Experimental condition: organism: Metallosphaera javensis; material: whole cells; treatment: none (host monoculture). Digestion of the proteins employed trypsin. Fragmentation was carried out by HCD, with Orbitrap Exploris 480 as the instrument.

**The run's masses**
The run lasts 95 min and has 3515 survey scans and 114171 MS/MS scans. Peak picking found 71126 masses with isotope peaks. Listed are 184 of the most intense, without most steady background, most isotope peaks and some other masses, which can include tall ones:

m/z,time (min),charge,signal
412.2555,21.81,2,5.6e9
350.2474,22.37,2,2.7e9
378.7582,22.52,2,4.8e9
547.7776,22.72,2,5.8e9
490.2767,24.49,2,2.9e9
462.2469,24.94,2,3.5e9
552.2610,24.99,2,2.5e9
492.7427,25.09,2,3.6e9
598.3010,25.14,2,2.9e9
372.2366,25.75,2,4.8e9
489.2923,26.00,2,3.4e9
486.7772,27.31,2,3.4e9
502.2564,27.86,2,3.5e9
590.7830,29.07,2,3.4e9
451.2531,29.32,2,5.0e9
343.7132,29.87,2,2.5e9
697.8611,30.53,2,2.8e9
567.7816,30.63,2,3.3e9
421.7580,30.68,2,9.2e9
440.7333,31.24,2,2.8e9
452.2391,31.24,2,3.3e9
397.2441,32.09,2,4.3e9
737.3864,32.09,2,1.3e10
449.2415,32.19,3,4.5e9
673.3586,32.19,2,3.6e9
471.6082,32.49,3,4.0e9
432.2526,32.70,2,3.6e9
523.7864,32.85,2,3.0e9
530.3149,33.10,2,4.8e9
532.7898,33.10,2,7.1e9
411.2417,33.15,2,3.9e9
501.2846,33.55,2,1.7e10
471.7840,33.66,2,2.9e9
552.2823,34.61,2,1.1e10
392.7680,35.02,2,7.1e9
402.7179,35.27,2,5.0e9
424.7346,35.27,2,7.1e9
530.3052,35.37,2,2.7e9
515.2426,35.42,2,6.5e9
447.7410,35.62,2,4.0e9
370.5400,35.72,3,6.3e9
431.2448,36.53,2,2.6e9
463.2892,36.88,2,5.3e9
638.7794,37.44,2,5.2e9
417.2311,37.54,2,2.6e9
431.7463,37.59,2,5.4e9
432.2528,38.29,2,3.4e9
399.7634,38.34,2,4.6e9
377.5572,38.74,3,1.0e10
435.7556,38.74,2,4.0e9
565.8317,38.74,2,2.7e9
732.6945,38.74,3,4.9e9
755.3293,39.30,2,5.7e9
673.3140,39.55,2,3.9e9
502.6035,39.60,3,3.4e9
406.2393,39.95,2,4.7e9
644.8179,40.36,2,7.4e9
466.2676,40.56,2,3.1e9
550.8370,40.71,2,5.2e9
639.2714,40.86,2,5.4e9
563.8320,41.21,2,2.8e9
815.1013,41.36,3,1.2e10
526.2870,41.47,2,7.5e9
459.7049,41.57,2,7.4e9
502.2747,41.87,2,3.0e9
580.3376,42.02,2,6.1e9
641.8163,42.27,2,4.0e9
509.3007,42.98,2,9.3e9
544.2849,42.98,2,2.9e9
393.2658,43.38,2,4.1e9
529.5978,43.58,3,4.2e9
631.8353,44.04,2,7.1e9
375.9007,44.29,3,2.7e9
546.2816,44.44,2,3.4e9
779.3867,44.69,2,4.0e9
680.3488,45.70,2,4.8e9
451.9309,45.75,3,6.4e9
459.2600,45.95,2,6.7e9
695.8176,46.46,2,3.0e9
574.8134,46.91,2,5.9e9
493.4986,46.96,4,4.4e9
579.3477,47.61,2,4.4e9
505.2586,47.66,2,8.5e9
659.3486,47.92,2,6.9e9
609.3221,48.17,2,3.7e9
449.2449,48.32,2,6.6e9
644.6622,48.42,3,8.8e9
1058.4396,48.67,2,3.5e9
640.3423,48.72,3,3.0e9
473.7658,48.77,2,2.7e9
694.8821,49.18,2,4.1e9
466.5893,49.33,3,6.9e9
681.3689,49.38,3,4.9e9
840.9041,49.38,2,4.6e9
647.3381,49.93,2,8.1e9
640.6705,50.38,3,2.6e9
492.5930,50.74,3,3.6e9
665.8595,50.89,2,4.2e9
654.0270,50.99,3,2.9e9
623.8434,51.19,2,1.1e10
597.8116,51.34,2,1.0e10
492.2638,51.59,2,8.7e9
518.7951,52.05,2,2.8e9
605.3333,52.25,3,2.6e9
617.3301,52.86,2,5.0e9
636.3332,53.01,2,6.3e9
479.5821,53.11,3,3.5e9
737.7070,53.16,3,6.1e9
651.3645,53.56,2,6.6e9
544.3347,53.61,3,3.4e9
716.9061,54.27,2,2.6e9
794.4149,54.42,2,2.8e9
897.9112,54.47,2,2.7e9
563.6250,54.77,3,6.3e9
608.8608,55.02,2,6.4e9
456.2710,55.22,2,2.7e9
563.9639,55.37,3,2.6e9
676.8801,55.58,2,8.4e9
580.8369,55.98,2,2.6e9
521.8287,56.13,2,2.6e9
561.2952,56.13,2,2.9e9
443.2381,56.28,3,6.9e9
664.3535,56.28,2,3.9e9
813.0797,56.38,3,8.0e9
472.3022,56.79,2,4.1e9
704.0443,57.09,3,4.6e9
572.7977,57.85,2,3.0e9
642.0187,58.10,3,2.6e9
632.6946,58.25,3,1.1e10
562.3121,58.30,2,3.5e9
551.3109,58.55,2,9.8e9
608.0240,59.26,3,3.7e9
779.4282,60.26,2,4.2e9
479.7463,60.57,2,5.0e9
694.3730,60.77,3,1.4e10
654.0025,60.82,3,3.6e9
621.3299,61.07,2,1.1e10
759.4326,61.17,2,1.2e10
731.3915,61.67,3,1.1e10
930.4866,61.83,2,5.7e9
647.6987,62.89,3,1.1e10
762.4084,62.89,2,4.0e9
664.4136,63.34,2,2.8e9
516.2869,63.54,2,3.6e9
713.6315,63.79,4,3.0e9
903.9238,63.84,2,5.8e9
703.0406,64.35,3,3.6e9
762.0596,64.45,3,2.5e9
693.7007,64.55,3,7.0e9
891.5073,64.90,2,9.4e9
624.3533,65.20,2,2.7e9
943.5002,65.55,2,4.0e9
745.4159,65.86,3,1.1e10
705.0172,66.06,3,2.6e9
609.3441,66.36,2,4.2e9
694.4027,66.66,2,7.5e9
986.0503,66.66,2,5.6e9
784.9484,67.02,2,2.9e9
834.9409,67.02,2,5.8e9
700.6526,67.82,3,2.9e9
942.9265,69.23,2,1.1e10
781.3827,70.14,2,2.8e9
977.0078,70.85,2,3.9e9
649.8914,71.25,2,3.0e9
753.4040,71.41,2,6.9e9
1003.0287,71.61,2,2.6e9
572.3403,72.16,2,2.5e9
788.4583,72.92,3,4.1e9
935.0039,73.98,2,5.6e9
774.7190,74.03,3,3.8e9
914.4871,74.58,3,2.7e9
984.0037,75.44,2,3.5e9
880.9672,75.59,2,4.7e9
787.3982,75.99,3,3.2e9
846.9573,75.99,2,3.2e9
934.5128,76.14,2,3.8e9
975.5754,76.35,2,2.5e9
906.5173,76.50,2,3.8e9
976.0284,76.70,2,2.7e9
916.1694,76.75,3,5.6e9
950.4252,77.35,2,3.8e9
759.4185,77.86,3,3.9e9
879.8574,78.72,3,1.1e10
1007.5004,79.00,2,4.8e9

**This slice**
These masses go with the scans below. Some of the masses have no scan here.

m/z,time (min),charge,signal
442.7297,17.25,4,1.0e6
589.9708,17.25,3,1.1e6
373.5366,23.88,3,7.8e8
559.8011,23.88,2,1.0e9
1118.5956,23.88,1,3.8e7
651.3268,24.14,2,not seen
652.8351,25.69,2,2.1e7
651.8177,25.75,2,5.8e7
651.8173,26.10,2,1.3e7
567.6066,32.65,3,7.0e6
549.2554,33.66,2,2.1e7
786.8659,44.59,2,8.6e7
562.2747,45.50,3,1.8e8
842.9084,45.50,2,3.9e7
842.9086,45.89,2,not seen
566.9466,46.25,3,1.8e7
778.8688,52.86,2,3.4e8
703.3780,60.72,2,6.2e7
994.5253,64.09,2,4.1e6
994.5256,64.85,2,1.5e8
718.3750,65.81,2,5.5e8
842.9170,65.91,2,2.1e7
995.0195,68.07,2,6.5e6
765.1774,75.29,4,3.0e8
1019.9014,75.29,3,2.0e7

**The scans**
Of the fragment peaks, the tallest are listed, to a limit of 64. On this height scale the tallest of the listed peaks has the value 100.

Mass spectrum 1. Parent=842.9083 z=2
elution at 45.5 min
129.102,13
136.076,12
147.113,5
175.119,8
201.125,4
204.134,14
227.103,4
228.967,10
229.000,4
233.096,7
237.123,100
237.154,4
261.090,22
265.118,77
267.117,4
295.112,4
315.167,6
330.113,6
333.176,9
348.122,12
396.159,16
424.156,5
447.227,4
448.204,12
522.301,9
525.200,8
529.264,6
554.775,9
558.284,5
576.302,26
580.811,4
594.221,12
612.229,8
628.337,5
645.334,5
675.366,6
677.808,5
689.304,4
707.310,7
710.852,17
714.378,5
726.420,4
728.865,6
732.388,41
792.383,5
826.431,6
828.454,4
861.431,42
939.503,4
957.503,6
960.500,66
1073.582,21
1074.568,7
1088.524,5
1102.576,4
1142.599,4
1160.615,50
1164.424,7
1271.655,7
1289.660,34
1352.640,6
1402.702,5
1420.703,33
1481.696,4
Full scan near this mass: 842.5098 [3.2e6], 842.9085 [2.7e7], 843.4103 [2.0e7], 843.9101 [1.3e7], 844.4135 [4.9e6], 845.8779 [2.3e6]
Ranking:
- TYMESIVEGVKDEGK, confident
Peak assignments: 237.123 a2; 265.118 b2; 960.500 y9; 1160.615 y11; 861.431 y8; 732.388 y7; 1289.660 y12; 1420.703 y13; 576.302 y5; 261.090 int ME; 1073.582 y10; 710.852 y13(2+); 396.159 b3; 204.134 y2; 129.102 y1-H2O; 594.221 b5-H2O; 136.076 immonium Y; 348.122 int MES; 448.204 y4; 333.176 y3; 525.200 b4; 612.229 b5; 707.310 b6-H2O; 1271.655 y12-H2O; 233.096 int ME-CO; 330.113 int MES-H2O; 675.366 y6; 315.167 y3-H2O; 1352.640 b12; 714.378 y7-H2O; 558.284 y5-H2O; 147.113 y1; 792.383 y14(2+); 424.156 int YME; 645.334 y12(2+); 580.811 y11(2+); 295.112 int YM; 267.117 int YM-CO; 201.125 int SI; 1142.599 y11-H2O

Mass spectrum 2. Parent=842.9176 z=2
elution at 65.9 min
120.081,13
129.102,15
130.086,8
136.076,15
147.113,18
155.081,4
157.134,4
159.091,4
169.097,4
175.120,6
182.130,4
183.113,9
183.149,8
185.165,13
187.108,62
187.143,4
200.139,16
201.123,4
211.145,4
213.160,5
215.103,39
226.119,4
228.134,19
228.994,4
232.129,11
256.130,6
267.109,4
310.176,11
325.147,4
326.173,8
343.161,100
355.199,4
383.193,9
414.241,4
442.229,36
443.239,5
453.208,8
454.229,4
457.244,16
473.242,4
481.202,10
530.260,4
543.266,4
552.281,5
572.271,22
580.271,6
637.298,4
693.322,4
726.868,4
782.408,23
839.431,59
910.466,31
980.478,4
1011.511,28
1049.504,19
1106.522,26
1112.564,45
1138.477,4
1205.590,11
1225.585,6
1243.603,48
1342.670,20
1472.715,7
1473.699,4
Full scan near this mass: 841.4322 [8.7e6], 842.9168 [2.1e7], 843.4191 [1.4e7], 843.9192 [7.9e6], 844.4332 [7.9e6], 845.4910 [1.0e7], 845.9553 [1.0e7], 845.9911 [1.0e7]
Ranking:
- DVQVMTTAGPIDFYK, confident
Peak assignments: 343.161 b3; 187.108 a2; 839.431 y7; 1243.603 y11; 1112.564 y10; 215.103 b2; 442.229 b4; 910.466 y8; 1011.511 y9; 782.408 y6; 572.271 y4; 1342.670 y12; 228.134 int VQ; 147.113 y1; 200.139 int VQ-CO; 457.244 y3; 136.076 immonium Y; 129.102 y1-H2O; 120.081 immonium F; 310.176 y2; 383.193 int GPID; 130.086 y1-NH3; 183.149 int PI-CO; 326.173 int PID; 1225.585 y11-H2O; 325.147 b3-H2O; 155.081 int GP; 473.242 int PIDF; 226.119 int AGP; 726.868 y13-H2O(2+); 211.145 int PI

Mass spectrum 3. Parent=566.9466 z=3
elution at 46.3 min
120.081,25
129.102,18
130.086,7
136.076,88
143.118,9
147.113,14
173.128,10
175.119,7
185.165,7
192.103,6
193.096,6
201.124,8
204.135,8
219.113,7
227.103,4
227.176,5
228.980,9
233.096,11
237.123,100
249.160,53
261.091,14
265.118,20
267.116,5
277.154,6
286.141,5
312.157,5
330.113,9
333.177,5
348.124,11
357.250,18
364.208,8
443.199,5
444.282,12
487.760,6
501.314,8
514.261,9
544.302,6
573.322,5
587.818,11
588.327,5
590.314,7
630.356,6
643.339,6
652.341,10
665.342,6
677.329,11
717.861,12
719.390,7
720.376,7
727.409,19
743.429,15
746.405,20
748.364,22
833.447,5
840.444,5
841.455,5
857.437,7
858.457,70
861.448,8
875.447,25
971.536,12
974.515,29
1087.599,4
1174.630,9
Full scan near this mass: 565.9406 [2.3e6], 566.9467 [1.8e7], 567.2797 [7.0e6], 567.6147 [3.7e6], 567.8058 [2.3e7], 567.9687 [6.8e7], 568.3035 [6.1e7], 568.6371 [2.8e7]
Relative to scan 1, the neutral mass is about 14.02 Da heavier. Shared peaks include that scan's b2, y1, y2 and y3. Shifted by that mass: that scan's y5 to 590.314, y7 to 746.405, y8 to 875.447, y9 to 974.515, y10 to 1087.599.
Ranking:
- TYMESIVEGVK(+14.02)DEGK, tentative
- TYMESIVEGVKD(+14.02)EGK, doubtful
These differ only in where the modification sits.
Peak assignments (best match): 237.123 a2; 136.076 immonium Y; 974.515 y9; 875.447 y8; 746.405 y7; 265.118 b2; 129.102 y1-H2O; 261.091 int ME; 147.113 y1; 717.861 y13(2+); 587.818 y11(2+); 233.096 int ME-CO; 348.124 int MES; 173.128 int SI-CO; 652.341 y12(2+); 1174.630 y11; 330.113 int MES-H2O; 201.124 int SI; 204.135 y2; 130.086 y1-NH3; 590.314 y5; 857.437 y8-H2O; 643.339 y12-H2O(2+); 544.302 y10(2+); 487.760 y9(2+); 333.177 y3; 286.141 int VEG; 1087.599 y10

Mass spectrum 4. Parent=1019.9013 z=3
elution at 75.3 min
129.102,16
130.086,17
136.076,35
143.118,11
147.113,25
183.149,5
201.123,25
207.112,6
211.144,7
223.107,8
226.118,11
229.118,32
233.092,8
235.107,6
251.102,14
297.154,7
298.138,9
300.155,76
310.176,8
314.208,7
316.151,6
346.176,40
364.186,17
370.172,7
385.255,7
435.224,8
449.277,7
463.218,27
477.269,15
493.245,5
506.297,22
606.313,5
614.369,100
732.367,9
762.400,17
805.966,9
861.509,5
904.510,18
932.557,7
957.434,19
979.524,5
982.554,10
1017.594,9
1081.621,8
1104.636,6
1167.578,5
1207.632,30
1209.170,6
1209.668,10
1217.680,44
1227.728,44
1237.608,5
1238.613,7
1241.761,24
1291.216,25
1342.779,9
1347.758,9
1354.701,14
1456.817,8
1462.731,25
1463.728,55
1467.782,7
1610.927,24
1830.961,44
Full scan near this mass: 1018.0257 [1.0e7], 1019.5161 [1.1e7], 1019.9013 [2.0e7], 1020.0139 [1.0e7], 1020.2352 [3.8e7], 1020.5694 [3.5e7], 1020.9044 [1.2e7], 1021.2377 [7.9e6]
Ranking:
- YSLLFPELRPASEVLDPLIK(+14.02)GVESSGVK, tentative
Peak assignments: 614.369 y12(2+); 1227.728 y12; 1830.961 b16; 1217.680 y23(2+); 346.176 b3-H2O; 136.076 immonium Y; 229.118 int EV; 147.113 y1; 201.123 int SL; 1291.216 b23(2+); 904.510 y9; 762.400 y8; 130.086 y1-NH3; 364.186 b3; 129.102 y1-H2O; 477.269 b4; 251.102 b2; 1209.668 y23-NH3(2+)+i; 1017.594 y10; 298.138 int SEV-H2O; 1347.758 y25(2+); 223.107 a2; 233.092 b2-H2O; 449.277 a4; 211.144 int PL; 314.208 int SLL; 316.151 int SEV; 1209.170 y23-NH3(2+); 1104.636 y21(2+); 183.149 int PL-CO; 606.313 y6

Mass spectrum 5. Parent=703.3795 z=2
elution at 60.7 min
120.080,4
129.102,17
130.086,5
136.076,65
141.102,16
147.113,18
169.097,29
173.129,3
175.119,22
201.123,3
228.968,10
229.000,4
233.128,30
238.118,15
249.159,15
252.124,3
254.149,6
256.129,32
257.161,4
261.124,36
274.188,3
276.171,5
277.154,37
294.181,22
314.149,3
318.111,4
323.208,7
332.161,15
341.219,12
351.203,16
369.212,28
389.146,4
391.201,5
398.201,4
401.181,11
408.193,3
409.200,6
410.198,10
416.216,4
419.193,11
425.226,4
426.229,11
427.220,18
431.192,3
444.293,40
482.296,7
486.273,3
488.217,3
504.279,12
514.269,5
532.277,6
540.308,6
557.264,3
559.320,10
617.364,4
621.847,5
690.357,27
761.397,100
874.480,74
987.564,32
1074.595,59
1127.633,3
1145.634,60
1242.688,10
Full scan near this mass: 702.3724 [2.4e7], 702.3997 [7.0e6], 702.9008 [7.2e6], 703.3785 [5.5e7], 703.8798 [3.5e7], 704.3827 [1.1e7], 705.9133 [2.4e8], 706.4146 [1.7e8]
Ranking:
- YPASLIAMDAVVR, confident
Peak assignments: 761.397 y7; 874.480 y8; 136.076 immonium Y; 1145.634 y11; 1074.595 y10; 444.293 y4; 261.124 b2; 987.564 y9; 256.129 int PAS; 233.128 a2; 169.097 int PA; 369.212 int PASL; 690.357 y6; 175.119 y1; 141.102 int PA-CO; 332.161 b3; 238.118 int PAS-H2O; 504.279 a5; 419.193 b4; 401.181 b4-H2O; 1242.688 y12; 559.320 y5; 482.296 int PASLI; 532.277 b5; 621.847 y12(2+); 514.269 b5-H2O; 318.111 int AMD; 257.161 y2-NH3; 389.146 int AMDA; 1127.633 y11-H2O; 274.188 y2; 314.149 b3-H2O; 201.123 int SL; 173.129 int SL-CO

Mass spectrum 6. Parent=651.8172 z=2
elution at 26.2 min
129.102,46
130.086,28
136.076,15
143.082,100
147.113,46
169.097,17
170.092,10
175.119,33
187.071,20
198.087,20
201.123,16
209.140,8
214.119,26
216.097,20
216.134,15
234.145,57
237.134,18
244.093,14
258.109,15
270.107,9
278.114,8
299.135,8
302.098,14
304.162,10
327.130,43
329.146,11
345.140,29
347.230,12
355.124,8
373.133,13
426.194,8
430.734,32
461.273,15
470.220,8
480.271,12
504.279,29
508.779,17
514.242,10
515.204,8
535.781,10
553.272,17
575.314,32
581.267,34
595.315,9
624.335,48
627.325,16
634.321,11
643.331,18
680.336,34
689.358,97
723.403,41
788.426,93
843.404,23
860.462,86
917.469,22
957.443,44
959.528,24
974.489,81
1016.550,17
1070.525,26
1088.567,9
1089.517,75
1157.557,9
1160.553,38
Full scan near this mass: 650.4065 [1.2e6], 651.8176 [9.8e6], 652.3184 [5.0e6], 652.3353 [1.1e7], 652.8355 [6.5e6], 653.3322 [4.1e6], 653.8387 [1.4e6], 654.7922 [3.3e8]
Ranking:
- AAAN(+0.98)GEVNASIER, confident
Peak assignments: 143.082 b2; 689.358 y6; 788.426 y7; 974.489 y9; 1089.517 y10; 1160.553 y11; 175.119 y1; 575.314 y5; 504.279 y4; 214.119 b3; 917.469 y8; 258.109 int AAN(+0.98); 244.093 int AN(+0.98)G; 302.098 int N(+0.98)GE; 373.133 int AN(+0.98)GE; 329.146 b4; 304.162 y2

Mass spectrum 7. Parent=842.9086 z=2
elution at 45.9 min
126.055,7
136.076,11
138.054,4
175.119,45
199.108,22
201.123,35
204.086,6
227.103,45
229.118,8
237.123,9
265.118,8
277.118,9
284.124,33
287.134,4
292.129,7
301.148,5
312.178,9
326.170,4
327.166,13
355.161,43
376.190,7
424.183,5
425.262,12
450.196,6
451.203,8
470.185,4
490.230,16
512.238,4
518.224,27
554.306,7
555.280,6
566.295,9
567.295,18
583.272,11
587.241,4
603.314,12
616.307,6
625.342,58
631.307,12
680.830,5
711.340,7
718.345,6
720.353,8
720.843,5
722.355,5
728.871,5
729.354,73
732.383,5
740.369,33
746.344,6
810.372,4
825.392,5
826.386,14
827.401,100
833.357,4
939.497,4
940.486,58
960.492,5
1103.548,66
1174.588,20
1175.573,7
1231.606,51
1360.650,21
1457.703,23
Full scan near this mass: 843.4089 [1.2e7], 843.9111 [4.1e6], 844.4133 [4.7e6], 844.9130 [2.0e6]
The same precursor as scan 1 and at about the same time. Recurring here: that scan's b2, y7 and y9.
Ranking:
- TYMESIVEGVKDEGK, tentative
Peak assignments: 136.076 immonium Y; 237.123 a2; 265.118 b2; 960.492 y9; 732.383 y7

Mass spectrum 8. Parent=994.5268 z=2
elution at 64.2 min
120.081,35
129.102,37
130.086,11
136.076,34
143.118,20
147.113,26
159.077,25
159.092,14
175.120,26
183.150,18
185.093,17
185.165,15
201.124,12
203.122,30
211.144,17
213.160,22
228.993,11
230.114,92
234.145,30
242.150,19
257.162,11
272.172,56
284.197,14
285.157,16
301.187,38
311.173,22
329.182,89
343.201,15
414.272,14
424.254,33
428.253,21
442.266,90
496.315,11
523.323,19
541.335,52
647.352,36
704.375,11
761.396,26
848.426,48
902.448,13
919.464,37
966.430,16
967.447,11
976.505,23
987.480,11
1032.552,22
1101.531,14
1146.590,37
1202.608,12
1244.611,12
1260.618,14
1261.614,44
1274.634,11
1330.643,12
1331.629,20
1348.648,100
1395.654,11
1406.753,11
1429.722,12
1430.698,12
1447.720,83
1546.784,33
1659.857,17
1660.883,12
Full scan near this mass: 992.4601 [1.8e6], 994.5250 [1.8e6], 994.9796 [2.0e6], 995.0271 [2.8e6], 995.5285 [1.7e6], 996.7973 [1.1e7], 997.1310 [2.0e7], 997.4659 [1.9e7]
Ranking:
- SAAVVVVSDNLATGGNWISK, fairly confident
Peak assignments: 230.114 b3; 329.182 b4; 301.187 a4; 129.102 y1-H2O; 647.352 y5; 234.145 y2; 761.396 y7; 147.113 y1; 159.077 b2; 311.173 b4-H2O; 428.253 b5; 242.150 int AAV; 1659.857 y16; 343.201 int LATG; 159.092 immonium W; 130.086 y1-NH3; 704.375 y6

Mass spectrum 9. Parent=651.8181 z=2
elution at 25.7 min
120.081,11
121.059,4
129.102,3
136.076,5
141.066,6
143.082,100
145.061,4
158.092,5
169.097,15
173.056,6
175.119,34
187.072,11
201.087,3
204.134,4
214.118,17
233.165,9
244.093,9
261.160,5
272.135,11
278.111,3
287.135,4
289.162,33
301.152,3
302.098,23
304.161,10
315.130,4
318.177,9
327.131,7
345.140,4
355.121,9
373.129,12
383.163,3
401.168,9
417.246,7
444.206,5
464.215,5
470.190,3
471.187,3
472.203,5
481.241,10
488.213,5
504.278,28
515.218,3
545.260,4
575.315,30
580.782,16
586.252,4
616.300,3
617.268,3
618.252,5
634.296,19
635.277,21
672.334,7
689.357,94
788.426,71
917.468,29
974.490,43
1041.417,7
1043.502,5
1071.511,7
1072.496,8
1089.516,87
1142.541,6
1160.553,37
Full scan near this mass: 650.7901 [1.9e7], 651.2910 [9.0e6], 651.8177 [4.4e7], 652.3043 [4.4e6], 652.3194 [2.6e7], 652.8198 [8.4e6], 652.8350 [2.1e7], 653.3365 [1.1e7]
Same precursor as scan 6 and at about the same time. Recurring here: scan 6's y4, y5, y6, y7, y8, y9, y10 and y11.
Ranking:
- AAAN(+0.98)GEVNASIER, confident
Peak assignments: 143.082 b2; 689.357 y6; 1089.516 y10; 788.426 y7; 974.490 y9; 1160.553 y11; 175.119 y1; 575.315 y5; 917.468 y8; 504.278 y4; 302.098 int N(+0.98)GE; 214.118 b3; 580.782 y11(2+); 187.072 int AN(+0.98); 304.161 y2; 401.168 int N(+0.98)GEV; 244.093 int AN(+0.98)G; 1072.496 y10-NH3; 417.246 y3; 1071.511 y10-H2O; 672.334 y6-NH3; 173.056 int N(+0.98)G; 1142.541 y11-H2O; 158.092 y1-NH3; 145.061 int N(+0.98)G-CO; 545.260 y10(2+); 315.130 int AAN(+0.98)G; 287.135 y2-NH3; 616.300 y12(2+)

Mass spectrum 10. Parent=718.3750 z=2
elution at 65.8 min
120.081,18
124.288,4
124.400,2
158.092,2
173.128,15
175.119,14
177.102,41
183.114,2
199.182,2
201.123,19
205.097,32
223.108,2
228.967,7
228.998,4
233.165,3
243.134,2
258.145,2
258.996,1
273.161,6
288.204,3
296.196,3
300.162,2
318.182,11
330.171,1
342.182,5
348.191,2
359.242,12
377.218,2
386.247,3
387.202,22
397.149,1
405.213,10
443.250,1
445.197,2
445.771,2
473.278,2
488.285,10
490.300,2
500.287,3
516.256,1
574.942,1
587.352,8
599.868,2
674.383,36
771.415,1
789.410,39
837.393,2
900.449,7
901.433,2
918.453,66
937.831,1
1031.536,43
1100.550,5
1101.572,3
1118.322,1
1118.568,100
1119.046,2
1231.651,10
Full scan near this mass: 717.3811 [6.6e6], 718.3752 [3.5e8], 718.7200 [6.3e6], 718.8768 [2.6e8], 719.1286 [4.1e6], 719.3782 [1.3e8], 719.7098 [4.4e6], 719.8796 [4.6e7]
Ranking:
- GFISLEDSVEALR, confident
Peak assignments: 1118.568 y10; 918.453 y8; 1031.536 y9; 177.102 a2; 789.410 y7; 674.383 y6; 205.097 b2; 387.202 b4-H2O; 201.123 int IS; 120.081 immonium F; 173.128 int IS-CO; 175.119 y1; 359.242 y3; 318.182 b3; 1231.651 y11; 488.285 y4; 405.213 b4; 587.352 y5; 900.449 y8-H2O; 1100.550 y10-H2O; 500.287 b5-H2O; 288.204 y2; 377.218 a4; 901.433 y8-NH3; 348.191 int FIS; 183.114 int IS-H2O; 243.134 int LE; 158.092 y1-NH3; 443.250 int ISLE

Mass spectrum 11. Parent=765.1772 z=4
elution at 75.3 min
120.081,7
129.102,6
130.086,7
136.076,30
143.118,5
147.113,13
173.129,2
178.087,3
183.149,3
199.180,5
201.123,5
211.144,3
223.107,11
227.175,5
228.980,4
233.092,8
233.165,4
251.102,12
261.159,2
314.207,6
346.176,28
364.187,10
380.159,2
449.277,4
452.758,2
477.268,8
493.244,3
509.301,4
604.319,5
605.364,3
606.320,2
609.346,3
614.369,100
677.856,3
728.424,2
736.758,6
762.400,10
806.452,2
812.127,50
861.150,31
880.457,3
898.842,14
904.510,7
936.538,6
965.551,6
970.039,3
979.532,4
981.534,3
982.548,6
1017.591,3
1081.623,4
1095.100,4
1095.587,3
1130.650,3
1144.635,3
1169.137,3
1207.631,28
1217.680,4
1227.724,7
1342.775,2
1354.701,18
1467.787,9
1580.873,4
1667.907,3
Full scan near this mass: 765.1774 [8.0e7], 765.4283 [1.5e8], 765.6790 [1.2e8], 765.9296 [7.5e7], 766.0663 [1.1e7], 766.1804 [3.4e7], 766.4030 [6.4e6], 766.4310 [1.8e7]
Ranking:
- YSLLFPELRPASEVLDPLIK(+14.02)GVESSGVK, fairly confident
Peak assignments: 614.369 y12(2+); 812.127 y23(3+); 861.150 b23(3+); 136.076 immonium Y; 346.176 b3-H2O; 898.842 y25(3+); 147.113 y1; 251.102 b2; 223.107 a2; 364.187 b3; 762.400 y8; 233.092 b2-H2O; 477.268 b4; 904.510 y9; 1227.724 y12; 120.081 immonium F; 130.086 y1-NH3; 129.102 y1-H2O; 736.758 y21(3+); 936.538 y26(3+); 314.207 int SLL; 965.551 y27(3+); 199.180 int LL-CO; 201.123 int SL; 227.175 int LL; 1217.680 y23(2+); 449.277 a4; 509.301 y10(2+); 233.165 int LF-CO; 1017.591 y10; 605.364 y12-H2O(2+); 970.039 y19(2+); 211.144 int PL; 183.149 int PL-CO; 452.758 y9(2+); 173.129 int SL-CO; 261.159 int LF; 728.424 y14(2+)

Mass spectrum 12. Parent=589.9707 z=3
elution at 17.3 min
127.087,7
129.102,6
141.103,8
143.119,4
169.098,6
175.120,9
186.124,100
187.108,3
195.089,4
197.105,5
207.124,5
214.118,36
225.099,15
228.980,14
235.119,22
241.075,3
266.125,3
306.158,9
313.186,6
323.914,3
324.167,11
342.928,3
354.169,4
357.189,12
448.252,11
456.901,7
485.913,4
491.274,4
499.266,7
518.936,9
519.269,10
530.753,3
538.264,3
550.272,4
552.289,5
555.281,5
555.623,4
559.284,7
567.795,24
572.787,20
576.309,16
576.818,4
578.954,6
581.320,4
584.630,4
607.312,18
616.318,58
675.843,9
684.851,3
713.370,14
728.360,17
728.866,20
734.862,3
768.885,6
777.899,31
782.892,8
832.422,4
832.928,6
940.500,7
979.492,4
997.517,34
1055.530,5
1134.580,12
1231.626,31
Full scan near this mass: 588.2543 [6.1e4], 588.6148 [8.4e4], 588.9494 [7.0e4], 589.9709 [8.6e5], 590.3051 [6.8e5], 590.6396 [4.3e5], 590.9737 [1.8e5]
Ranking:
- NVVSHPHGGGLHQSVSR, confident
Peak assignments: 186.124 a2; 616.318 y12(2+); 214.118 b2; 997.517 y10; 777.899 y15(2+); 1231.626 y12; 567.795 y11(2+); 235.119 int HP; 728.866 y14(2+)+i; 607.312 y12-H2O(2+); 728.360 y14(2+); 576.309 y5; 225.099 int SH; 713.370 y6; 357.189 y6(2+); 1134.580 y11; 448.252 y4; 324.167 int VSH; 519.269 b5-H2O; 518.936 y15(3+); 675.843 y13-H2O(2+); 175.120 y1; 306.158 int VSH-H2O; 499.266 y10(2+); 940.500 y9; 559.284 y5-NH3; 169.098 int VS-H2O; 313.186 b3; 768.885 y15-H2O(2+); 197.105 int SH-CO; 207.124 int HP-CO; 1055.530 b11; 979.492 y10-H2O; 485.913 y14(3+); 195.089 int HG; 684.851 y13(2+); 266.125 int HQ; 187.108 int VS

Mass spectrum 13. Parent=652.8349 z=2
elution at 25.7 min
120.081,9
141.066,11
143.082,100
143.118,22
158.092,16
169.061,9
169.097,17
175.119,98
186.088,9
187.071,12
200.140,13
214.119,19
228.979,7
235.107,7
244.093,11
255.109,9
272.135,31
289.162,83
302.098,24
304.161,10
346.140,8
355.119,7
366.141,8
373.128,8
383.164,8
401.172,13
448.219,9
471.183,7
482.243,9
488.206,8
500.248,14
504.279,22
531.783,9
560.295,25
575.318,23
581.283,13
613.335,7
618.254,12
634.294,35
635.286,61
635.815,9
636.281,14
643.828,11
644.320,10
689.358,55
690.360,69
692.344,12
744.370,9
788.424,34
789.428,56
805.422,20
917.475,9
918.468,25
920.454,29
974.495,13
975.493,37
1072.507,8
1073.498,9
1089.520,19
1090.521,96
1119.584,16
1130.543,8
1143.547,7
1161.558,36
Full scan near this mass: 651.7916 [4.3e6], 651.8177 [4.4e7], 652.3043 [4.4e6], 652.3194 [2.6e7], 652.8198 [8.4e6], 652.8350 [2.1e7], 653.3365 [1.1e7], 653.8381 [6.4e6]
Ranking:
- AAAN(+0.98)GEVNASIER at M+2, tentative
- AAANGEVNASIER at M+3, doubtful
The 1 Da shift has two readings: isotope or deamidation.
Peak assignments (best match): 143.082 b2; 175.119 y1; 1090.521 y10+i; 690.360 y6+i; 789.428 y7+i; 689.358 y6; 975.493 y9+i; 788.424 y7; 302.098 int N(+0.98)GE; 575.318 y5; 504.279 y4; 1089.520 y10; 214.119 b3; 158.092 y1-NH3; 974.495 y9; 244.093 int AN(+0.98)G; 304.161 y2; 917.475 y8

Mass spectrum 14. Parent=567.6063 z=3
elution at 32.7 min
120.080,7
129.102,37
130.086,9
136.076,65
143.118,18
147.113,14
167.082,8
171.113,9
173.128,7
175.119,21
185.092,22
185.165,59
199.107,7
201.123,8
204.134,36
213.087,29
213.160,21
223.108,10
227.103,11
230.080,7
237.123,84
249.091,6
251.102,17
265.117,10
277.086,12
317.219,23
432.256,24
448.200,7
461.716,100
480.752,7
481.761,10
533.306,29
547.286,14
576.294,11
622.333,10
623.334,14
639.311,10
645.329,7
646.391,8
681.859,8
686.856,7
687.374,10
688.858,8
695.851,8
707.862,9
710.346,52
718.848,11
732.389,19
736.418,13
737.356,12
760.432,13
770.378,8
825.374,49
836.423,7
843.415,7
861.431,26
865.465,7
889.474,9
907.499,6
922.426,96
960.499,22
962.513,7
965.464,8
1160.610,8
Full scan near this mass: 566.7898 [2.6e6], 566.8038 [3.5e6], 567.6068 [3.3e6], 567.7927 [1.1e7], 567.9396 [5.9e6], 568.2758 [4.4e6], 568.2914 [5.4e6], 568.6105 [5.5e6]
Relative to scan 1, the neutral mass is about 16.00 Da heavier. Recurring here: that scan's y2, y4, y5, y7, y8, y9, y11 and y12(2+). Shifted by that mass, divided by the ion's charge: that scan's y13(2+) to 718.848.
Ranking:
- TYM(+15.99)ESIVEGVKDEGK, confident
Peak assignments: 237.123 a2; 136.076 immonium Y; 710.346 y13-NH3(2+); 129.102 y1-H2O; 204.134 y2; 861.431 y8; 960.499 y9; 732.389 y7; 147.113 y1; 718.848 y13(2+); 576.294 y5; 265.117 b2; 130.086 y1-NH3; 1160.610 y11; 843.415 y8-H2O; 448.200 y4; 480.752 y9(2+); 645.329 y12(2+)

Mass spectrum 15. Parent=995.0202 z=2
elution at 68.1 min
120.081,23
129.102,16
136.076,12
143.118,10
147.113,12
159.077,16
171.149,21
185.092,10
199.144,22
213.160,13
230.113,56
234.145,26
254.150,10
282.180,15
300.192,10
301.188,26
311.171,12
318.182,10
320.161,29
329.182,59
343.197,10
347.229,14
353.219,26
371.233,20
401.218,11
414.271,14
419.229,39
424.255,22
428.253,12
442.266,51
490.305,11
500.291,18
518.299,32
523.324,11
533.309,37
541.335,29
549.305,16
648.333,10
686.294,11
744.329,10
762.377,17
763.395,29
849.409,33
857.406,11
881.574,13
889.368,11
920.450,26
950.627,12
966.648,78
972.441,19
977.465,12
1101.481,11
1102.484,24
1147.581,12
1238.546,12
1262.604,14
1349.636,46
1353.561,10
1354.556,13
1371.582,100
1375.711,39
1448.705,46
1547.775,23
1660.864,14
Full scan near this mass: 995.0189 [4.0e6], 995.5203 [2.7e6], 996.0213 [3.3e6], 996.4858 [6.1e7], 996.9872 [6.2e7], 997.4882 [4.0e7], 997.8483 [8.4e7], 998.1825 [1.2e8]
Relative to scan 8, the neutral mass is about 0.99 Da heavier. Recurring here: scan 8's b2, b3, b4, b5, y1 and y2. Moved by the same mass: scan 8's y5 to 648.333, y7 to 762.377, y16 to 1660.864.
Ranking:
- SAAVVVVSDNLATGGN(+0.98)WISK, confident
Peak assignments: 329.182 b4; 230.113 b3; 533.309 y4; 301.188 a4; 234.145 y2; 762.377 y7; 159.077 b2; 129.102 y1-H2O; 1660.864 y16; 347.229 y3; 147.113 y1; 428.253 b5; 311.171 b4-H2O; 648.333 y5

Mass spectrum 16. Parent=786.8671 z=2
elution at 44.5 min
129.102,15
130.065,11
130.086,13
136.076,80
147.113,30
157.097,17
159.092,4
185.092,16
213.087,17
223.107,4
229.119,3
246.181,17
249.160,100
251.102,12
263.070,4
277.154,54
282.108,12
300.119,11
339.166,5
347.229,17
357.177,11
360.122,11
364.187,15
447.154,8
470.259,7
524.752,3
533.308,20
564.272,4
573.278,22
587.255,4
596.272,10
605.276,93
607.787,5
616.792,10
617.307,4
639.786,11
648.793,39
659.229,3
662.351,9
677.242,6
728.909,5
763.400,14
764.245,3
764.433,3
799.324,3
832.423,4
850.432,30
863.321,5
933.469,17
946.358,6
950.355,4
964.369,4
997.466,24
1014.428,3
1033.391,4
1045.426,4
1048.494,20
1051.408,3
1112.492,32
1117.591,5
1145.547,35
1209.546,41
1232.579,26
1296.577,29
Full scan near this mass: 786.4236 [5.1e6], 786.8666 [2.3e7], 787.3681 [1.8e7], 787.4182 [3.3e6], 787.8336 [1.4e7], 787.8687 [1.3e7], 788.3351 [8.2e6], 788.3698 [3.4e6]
Ranking:
- LYSPDM(+15.99)STEWTVK, confident
Peak assignments: 249.160 a2; 605.276 y10(2+); 136.076 immonium Y; 277.154 b2; 1209.546 y10; 648.793 y11(2+); 1145.547 y10-CH4SO; 1112.492 y9; 850.432 y7; 147.113 y1; 1296.577 y11; 1232.579 y11-CH4SO; 997.466 y8; 573.278 y10-CH4SO(2+); 1048.494 y9-CH4SO; 533.308 y4; 157.097 int SP-CO; 213.087 int PD; 246.181 y2; 933.469 y8-CH4SO; 347.229 y3; 185.092 int SP; 364.187 b3; 129.102 y1-H2O; 763.400 y6; 130.086 y1-NH3; 251.102 int YS; 282.108 int SPD-H2O; 639.786 y11-H2O(2+); 360.122 int PDM(+15.99); 300.119 int SPD; 616.792 y11-CH4SO(2+); 596.272 y10-H2O(2+); 662.351 y5; 447.154 int SPDM(+15.99); 677.242 int PDM(+15.99)STE; 832.423 y7-H2O; 223.107 int YS-CO; 263.070 int DM(+15.99); 159.092 immonium W

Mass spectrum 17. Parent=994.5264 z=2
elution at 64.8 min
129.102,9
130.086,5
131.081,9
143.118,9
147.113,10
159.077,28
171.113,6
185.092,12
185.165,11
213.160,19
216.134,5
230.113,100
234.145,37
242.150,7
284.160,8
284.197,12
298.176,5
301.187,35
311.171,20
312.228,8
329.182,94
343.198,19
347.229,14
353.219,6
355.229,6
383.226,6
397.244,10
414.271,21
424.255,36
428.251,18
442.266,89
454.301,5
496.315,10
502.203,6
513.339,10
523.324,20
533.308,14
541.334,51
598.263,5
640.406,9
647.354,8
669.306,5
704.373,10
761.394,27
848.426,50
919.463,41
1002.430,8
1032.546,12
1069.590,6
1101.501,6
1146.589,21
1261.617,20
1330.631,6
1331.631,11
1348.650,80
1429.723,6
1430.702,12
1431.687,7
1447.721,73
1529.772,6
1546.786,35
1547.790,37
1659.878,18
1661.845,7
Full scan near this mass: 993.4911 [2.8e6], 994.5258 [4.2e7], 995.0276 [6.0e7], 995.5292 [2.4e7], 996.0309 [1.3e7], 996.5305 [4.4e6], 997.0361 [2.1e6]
The same precursor as scan 8. Recurring here: that scan's b4, b5, y1, y2, y5, y6, y7 and y16.
Ranking:
- SAAVVVVSDNLATGGNWISK, confident
Peak assignments: 230.113 b3; 329.182 b4; 234.145 y2; 301.187 a4; 159.077 b2; 761.394 y7; 311.171 b4-H2O; 343.198 int LATG; 428.251 b5; 1659.878 y16; 347.229 y3; 533.308 y4; 147.113 y1; 704.373 y6; 131.081 a2; 129.102 y1-H2O; 647.354 y5; 242.150 int AAV; 130.086 y1-NH3; 216.134 y2-H2O

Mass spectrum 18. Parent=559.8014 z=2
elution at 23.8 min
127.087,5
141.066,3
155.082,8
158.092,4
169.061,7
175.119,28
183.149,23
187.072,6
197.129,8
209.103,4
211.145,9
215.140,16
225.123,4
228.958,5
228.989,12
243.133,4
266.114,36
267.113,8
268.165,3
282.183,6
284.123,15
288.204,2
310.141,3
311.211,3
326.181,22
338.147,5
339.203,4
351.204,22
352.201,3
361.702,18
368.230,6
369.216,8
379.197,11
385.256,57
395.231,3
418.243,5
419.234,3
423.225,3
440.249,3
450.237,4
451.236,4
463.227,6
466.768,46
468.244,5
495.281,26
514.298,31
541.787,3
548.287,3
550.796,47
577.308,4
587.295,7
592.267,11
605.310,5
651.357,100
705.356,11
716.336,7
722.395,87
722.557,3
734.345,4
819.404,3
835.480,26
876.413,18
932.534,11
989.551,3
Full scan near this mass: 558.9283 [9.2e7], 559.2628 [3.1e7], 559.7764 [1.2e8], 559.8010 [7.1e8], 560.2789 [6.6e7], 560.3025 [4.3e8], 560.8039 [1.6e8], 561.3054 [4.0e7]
Ranking:
- EGPLAHEPIR, confident
Peak assignments: 651.357 y5; 722.395 y6; 385.256 y3; 550.796 parent-H2O(2+); 466.768 y8(2+); 266.114 b3-H2O; 514.298 y4; 175.119 y1; 495.281 y9(2+); 835.480 y7; 183.149 int PL-CO; 326.181 y5(2+); 361.702 y6(2+); 284.123 b3; 932.534 y8; 379.197 b4-H2O; 211.145 int PL; 155.082 int GP; 169.061 b2-H2O; 587.295 b6-H2O; 716.336 b7-H2O; 187.072 b2; 368.230 y3-NH3; 282.183 int PLA; 605.310 b6; 127.087 int GP-CO; 418.243 y7(2+); 338.147 int AHE; 468.244 b5; 209.103 int AH; 577.308 a6; 158.092 y1-NH3; 734.345 b7; 450.237 b5-H2O; 339.203 int GPLA; 268.165 int GPL; 989.551 y9; 548.287 int PLAHE; 440.249 a5; 288.204 y2

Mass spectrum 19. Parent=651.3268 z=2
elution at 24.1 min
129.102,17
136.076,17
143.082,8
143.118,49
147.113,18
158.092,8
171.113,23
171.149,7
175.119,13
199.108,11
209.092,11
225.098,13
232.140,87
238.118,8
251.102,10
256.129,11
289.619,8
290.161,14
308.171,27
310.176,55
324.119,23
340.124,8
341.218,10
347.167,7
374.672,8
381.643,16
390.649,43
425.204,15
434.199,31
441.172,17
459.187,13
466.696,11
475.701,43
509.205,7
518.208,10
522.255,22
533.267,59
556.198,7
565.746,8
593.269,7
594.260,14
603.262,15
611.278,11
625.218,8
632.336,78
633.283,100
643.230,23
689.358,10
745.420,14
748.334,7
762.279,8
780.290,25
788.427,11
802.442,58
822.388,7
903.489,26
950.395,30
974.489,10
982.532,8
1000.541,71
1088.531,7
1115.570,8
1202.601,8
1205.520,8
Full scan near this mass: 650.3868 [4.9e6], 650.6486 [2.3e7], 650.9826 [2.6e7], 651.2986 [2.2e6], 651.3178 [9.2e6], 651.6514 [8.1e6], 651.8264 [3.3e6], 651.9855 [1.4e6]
Against scan 6, the neutral mass is about 0.98 Da lighter. The peaks in common include that scan's b2, y1, y6, y7 and y9. Shifted by that mass: scan 6's y10 to 1088.531.
Ranking:
- AAANGEVNASIER, fairly confident
Peak assignments: 175.119 y1; 788.427 y7; 974.489 y9; 689.358 y6; 143.082 b2; 158.092 y1-NH3; 1088.531 y10
Probably co-isolated: AVHSSEHSDPTGIVVSDGR, 3+, precursor 650.65. Ions: 171.113 b2; 232.140 y2; 308.171 b3; 347.167 y3; 434.199 y4; 533.267 y5; 611.278 b6; 632.336 y6; 745.420 y7; 748.334 b7; 802.442 y8; 903.489 y9; 950.395 b9; 1000.541 y10; 1115.570 y11; 1202.601 y12; 1205.520 b12

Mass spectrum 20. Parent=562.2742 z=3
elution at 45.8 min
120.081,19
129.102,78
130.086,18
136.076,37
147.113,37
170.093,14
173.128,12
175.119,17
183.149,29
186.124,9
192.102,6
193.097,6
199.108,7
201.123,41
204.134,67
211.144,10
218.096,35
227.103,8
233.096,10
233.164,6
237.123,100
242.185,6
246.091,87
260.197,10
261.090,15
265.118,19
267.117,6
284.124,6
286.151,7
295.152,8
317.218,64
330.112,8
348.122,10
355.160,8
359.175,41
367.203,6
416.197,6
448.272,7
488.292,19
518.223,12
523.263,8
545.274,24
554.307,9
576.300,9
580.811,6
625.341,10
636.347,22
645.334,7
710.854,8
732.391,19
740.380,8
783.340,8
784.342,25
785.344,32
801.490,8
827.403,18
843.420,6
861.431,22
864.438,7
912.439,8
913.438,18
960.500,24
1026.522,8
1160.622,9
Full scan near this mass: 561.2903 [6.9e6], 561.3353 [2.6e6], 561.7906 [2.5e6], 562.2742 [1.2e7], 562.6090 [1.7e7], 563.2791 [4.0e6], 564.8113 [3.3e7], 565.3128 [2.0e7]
Same neutral mass as scan 1, in a different charge state and at about the same time. Recurring here: that scan's y5, y7, y8, y9, y11, y11(2+), y12(2+) and y13(2+).
Ranking:
- TYMESIVEGVKDEGK, confident
Peak assignments: 237.123 a2; 129.102 y1-H2O; 204.134 y2; 136.076 immonium Y; 147.113 y1; 960.500 y9; 861.431 y8; 265.118 b2; 732.391 y7; 130.086 y1-NH3; 348.122 int MES; 576.300 y5; 1160.622 y11; 186.124 y2-H2O; 330.112 int MES-H2O; 710.854 y13(2+); 645.334 y12(2+); 843.420 y8-H2O; 580.811 y11(2+)

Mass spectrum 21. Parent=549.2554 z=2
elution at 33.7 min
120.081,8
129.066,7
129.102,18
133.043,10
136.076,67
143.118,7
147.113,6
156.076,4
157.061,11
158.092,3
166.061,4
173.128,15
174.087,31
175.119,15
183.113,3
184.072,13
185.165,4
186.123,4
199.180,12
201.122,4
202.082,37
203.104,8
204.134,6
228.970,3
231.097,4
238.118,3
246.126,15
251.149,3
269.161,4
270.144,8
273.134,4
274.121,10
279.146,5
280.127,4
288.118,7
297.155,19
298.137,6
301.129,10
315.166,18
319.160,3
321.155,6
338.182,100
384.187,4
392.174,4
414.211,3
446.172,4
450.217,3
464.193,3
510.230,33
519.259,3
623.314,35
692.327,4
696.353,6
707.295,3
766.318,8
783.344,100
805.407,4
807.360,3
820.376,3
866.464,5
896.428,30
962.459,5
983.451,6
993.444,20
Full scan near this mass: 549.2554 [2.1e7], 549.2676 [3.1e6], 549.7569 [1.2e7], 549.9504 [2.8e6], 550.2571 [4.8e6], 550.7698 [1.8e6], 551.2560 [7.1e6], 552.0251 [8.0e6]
Ranking:
- NSIC(+57.02)IGDYR, confident
Peak assignments: 338.182 y2; 783.344 y6; 136.076 immonium Y; 202.082 b2; 623.314 y5; 510.230 y4; 174.087 a2; 896.428 y7; 297.155 b3-H2O; 315.166 b3; 175.119 y1; 246.126 int IC(+57.02)-CO; 173.128 int SI-CO; 184.072 b2-H2O; 274.121 int IC(+57.02); 133.043 immonium C(cam); 766.318 y6-NH3; 321.155 y2-NH3; 298.137 b3-NH3; 446.172 int C(+57.02)IGD; 392.174 y6(2+); 201.122 int SI; 158.092 y1-NH3; 183.113 int SI-H2O

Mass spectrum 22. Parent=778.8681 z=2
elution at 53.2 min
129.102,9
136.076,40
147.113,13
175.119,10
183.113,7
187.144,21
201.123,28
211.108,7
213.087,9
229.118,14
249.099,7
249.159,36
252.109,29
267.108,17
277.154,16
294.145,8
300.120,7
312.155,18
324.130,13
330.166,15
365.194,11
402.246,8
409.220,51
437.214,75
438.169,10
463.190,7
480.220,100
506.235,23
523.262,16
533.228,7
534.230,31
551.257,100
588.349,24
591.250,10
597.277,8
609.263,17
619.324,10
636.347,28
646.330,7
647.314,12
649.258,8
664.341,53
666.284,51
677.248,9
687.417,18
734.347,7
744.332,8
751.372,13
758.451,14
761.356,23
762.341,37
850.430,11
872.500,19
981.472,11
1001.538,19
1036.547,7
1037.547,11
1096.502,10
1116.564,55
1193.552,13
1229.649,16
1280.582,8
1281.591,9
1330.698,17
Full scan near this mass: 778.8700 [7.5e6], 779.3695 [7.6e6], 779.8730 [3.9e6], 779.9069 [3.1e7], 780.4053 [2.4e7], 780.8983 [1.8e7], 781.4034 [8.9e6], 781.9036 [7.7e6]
Against scan 16, this peptide measures about 16.00 Da lighter. Shared peaks include that scan's b2, y1 and y7. Moved by the same mass, divided by the ion's charge: that scan's y8 to 981.472, y9 to 1096.502, y10 to 1193.552, y10(2+) to 597.277, y11 to 1280.582.
Ranking:
- LYSPDMSTEWTVK, fairly confident
Peak assignments: 136.076 immonium Y; 249.159 a2; 277.154 b2; 1193.552 y10; 147.113 y1; 850.430 y7; 981.472 y8; 1096.502 y9; 129.102 y1-H2O; 1281.591 y11+i; 1280.582 y11; 597.277 y10(2+)

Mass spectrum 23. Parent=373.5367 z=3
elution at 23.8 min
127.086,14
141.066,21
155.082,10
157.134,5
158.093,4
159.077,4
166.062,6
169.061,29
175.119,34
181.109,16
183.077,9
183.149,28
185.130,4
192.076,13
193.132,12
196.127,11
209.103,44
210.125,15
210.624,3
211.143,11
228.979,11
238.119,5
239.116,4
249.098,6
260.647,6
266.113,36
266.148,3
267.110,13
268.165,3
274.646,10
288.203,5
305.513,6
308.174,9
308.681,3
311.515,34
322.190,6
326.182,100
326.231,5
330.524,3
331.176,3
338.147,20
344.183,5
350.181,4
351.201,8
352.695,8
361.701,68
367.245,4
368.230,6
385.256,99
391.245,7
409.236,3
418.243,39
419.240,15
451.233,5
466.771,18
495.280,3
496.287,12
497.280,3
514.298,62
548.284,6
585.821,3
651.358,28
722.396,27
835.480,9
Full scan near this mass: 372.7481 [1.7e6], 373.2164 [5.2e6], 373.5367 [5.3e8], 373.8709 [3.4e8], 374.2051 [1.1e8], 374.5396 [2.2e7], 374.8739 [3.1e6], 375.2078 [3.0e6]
Same neutral mass as scan 18, at another charge and at about the same time. Shared peaks include that scan's y5, y5(2+), y6, y6(2+), y7, y7(2+), y8(2+) and y9(2+).
Ranking:
- EGPLAHEPIR, confident
Peak assignments: 326.182 y5(2+); 385.256 y3; 361.701 y6(2+); 514.298 y4; 209.103 int AH; 418.243 y7(2+); 266.113 b3-H2O; 311.515 y8(3+); 175.119 y1; 169.061 b2-H2O; 183.149 int PL-CO; 651.358 y5; 722.396 y6; 338.147 int AHE; 466.771 y8(2+); 181.109 int AH-CO; 419.240 int PLAH; 127.086 int GP-CO; 267.110 int HE; 496.287 y4-H2O; 193.132 y3(2+); 211.143 int PL; 155.082 int GP; 835.480 y7; 352.695 y6-H2O(2+); 368.230 y3-NH3; 548.284 int PLAHE; 322.190 int LAH; 249.098 int HE-H2O; 157.134 int LA-CO; 288.203 y2; 451.233 int LAHE; 159.077 a2; 239.116 int HE-CO; 185.130 int LA; 158.093 y1-NH3; 367.245 y3-H2O; 409.236 y7-H2O(2+); 268.165 int GPL; 330.524 y9(3+); 495.280 y9(2+)

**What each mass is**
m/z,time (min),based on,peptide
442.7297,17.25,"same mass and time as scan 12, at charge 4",NVVSHPHGGGLHQSVSR
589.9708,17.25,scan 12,NVVSHPHGGGLHQSVSR
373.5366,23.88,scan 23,EGPLAHEPIR
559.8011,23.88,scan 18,EGPLAHEPIR
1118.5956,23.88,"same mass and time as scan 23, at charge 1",EGPLAHEPIR
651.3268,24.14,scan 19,AAANGEVNASIER
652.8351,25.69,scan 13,AAAN(+0.98)GEVNASIER at M+2 (uncertain)
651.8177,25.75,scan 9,AAAN(+0.98)GEVNASIER
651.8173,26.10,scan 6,AAAN(+0.98)GEVNASIER
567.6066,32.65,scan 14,TYM(+15.99)ESIVEGVKDEGK
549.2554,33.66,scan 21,NSIC(+57.02)IGDYR
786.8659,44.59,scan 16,LYSPDM(+15.99)STEWTVK
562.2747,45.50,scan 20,TYMESIVEGVKDEGK
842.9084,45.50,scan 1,TYMESIVEGVKDEGK
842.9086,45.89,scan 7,TYMESIVEGVKDEGK (uncertain)
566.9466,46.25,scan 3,TYMESIVEGVK(+14.02)DEGK (site uncertain)
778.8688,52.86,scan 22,LYSPDMSTEWTVK
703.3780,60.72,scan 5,YPASLIAMDAVVR
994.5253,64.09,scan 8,SAAVVVVSDNLATGGNWISK
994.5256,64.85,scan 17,SAAVVVVSDNLATGGNWISK
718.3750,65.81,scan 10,GFISLEDSVEALR
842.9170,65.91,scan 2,DVQVMTTAGPIDFYK
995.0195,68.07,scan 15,SAAVVVVSDNLATGGN(+0.98)WISK
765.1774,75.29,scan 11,YSLLFPELRPASEVLDPLIK(+14.02)GVESSGVK
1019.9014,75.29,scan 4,YSLLFPELRPASEVLDPLIK(+14.02)GVESSGVK (only a guess)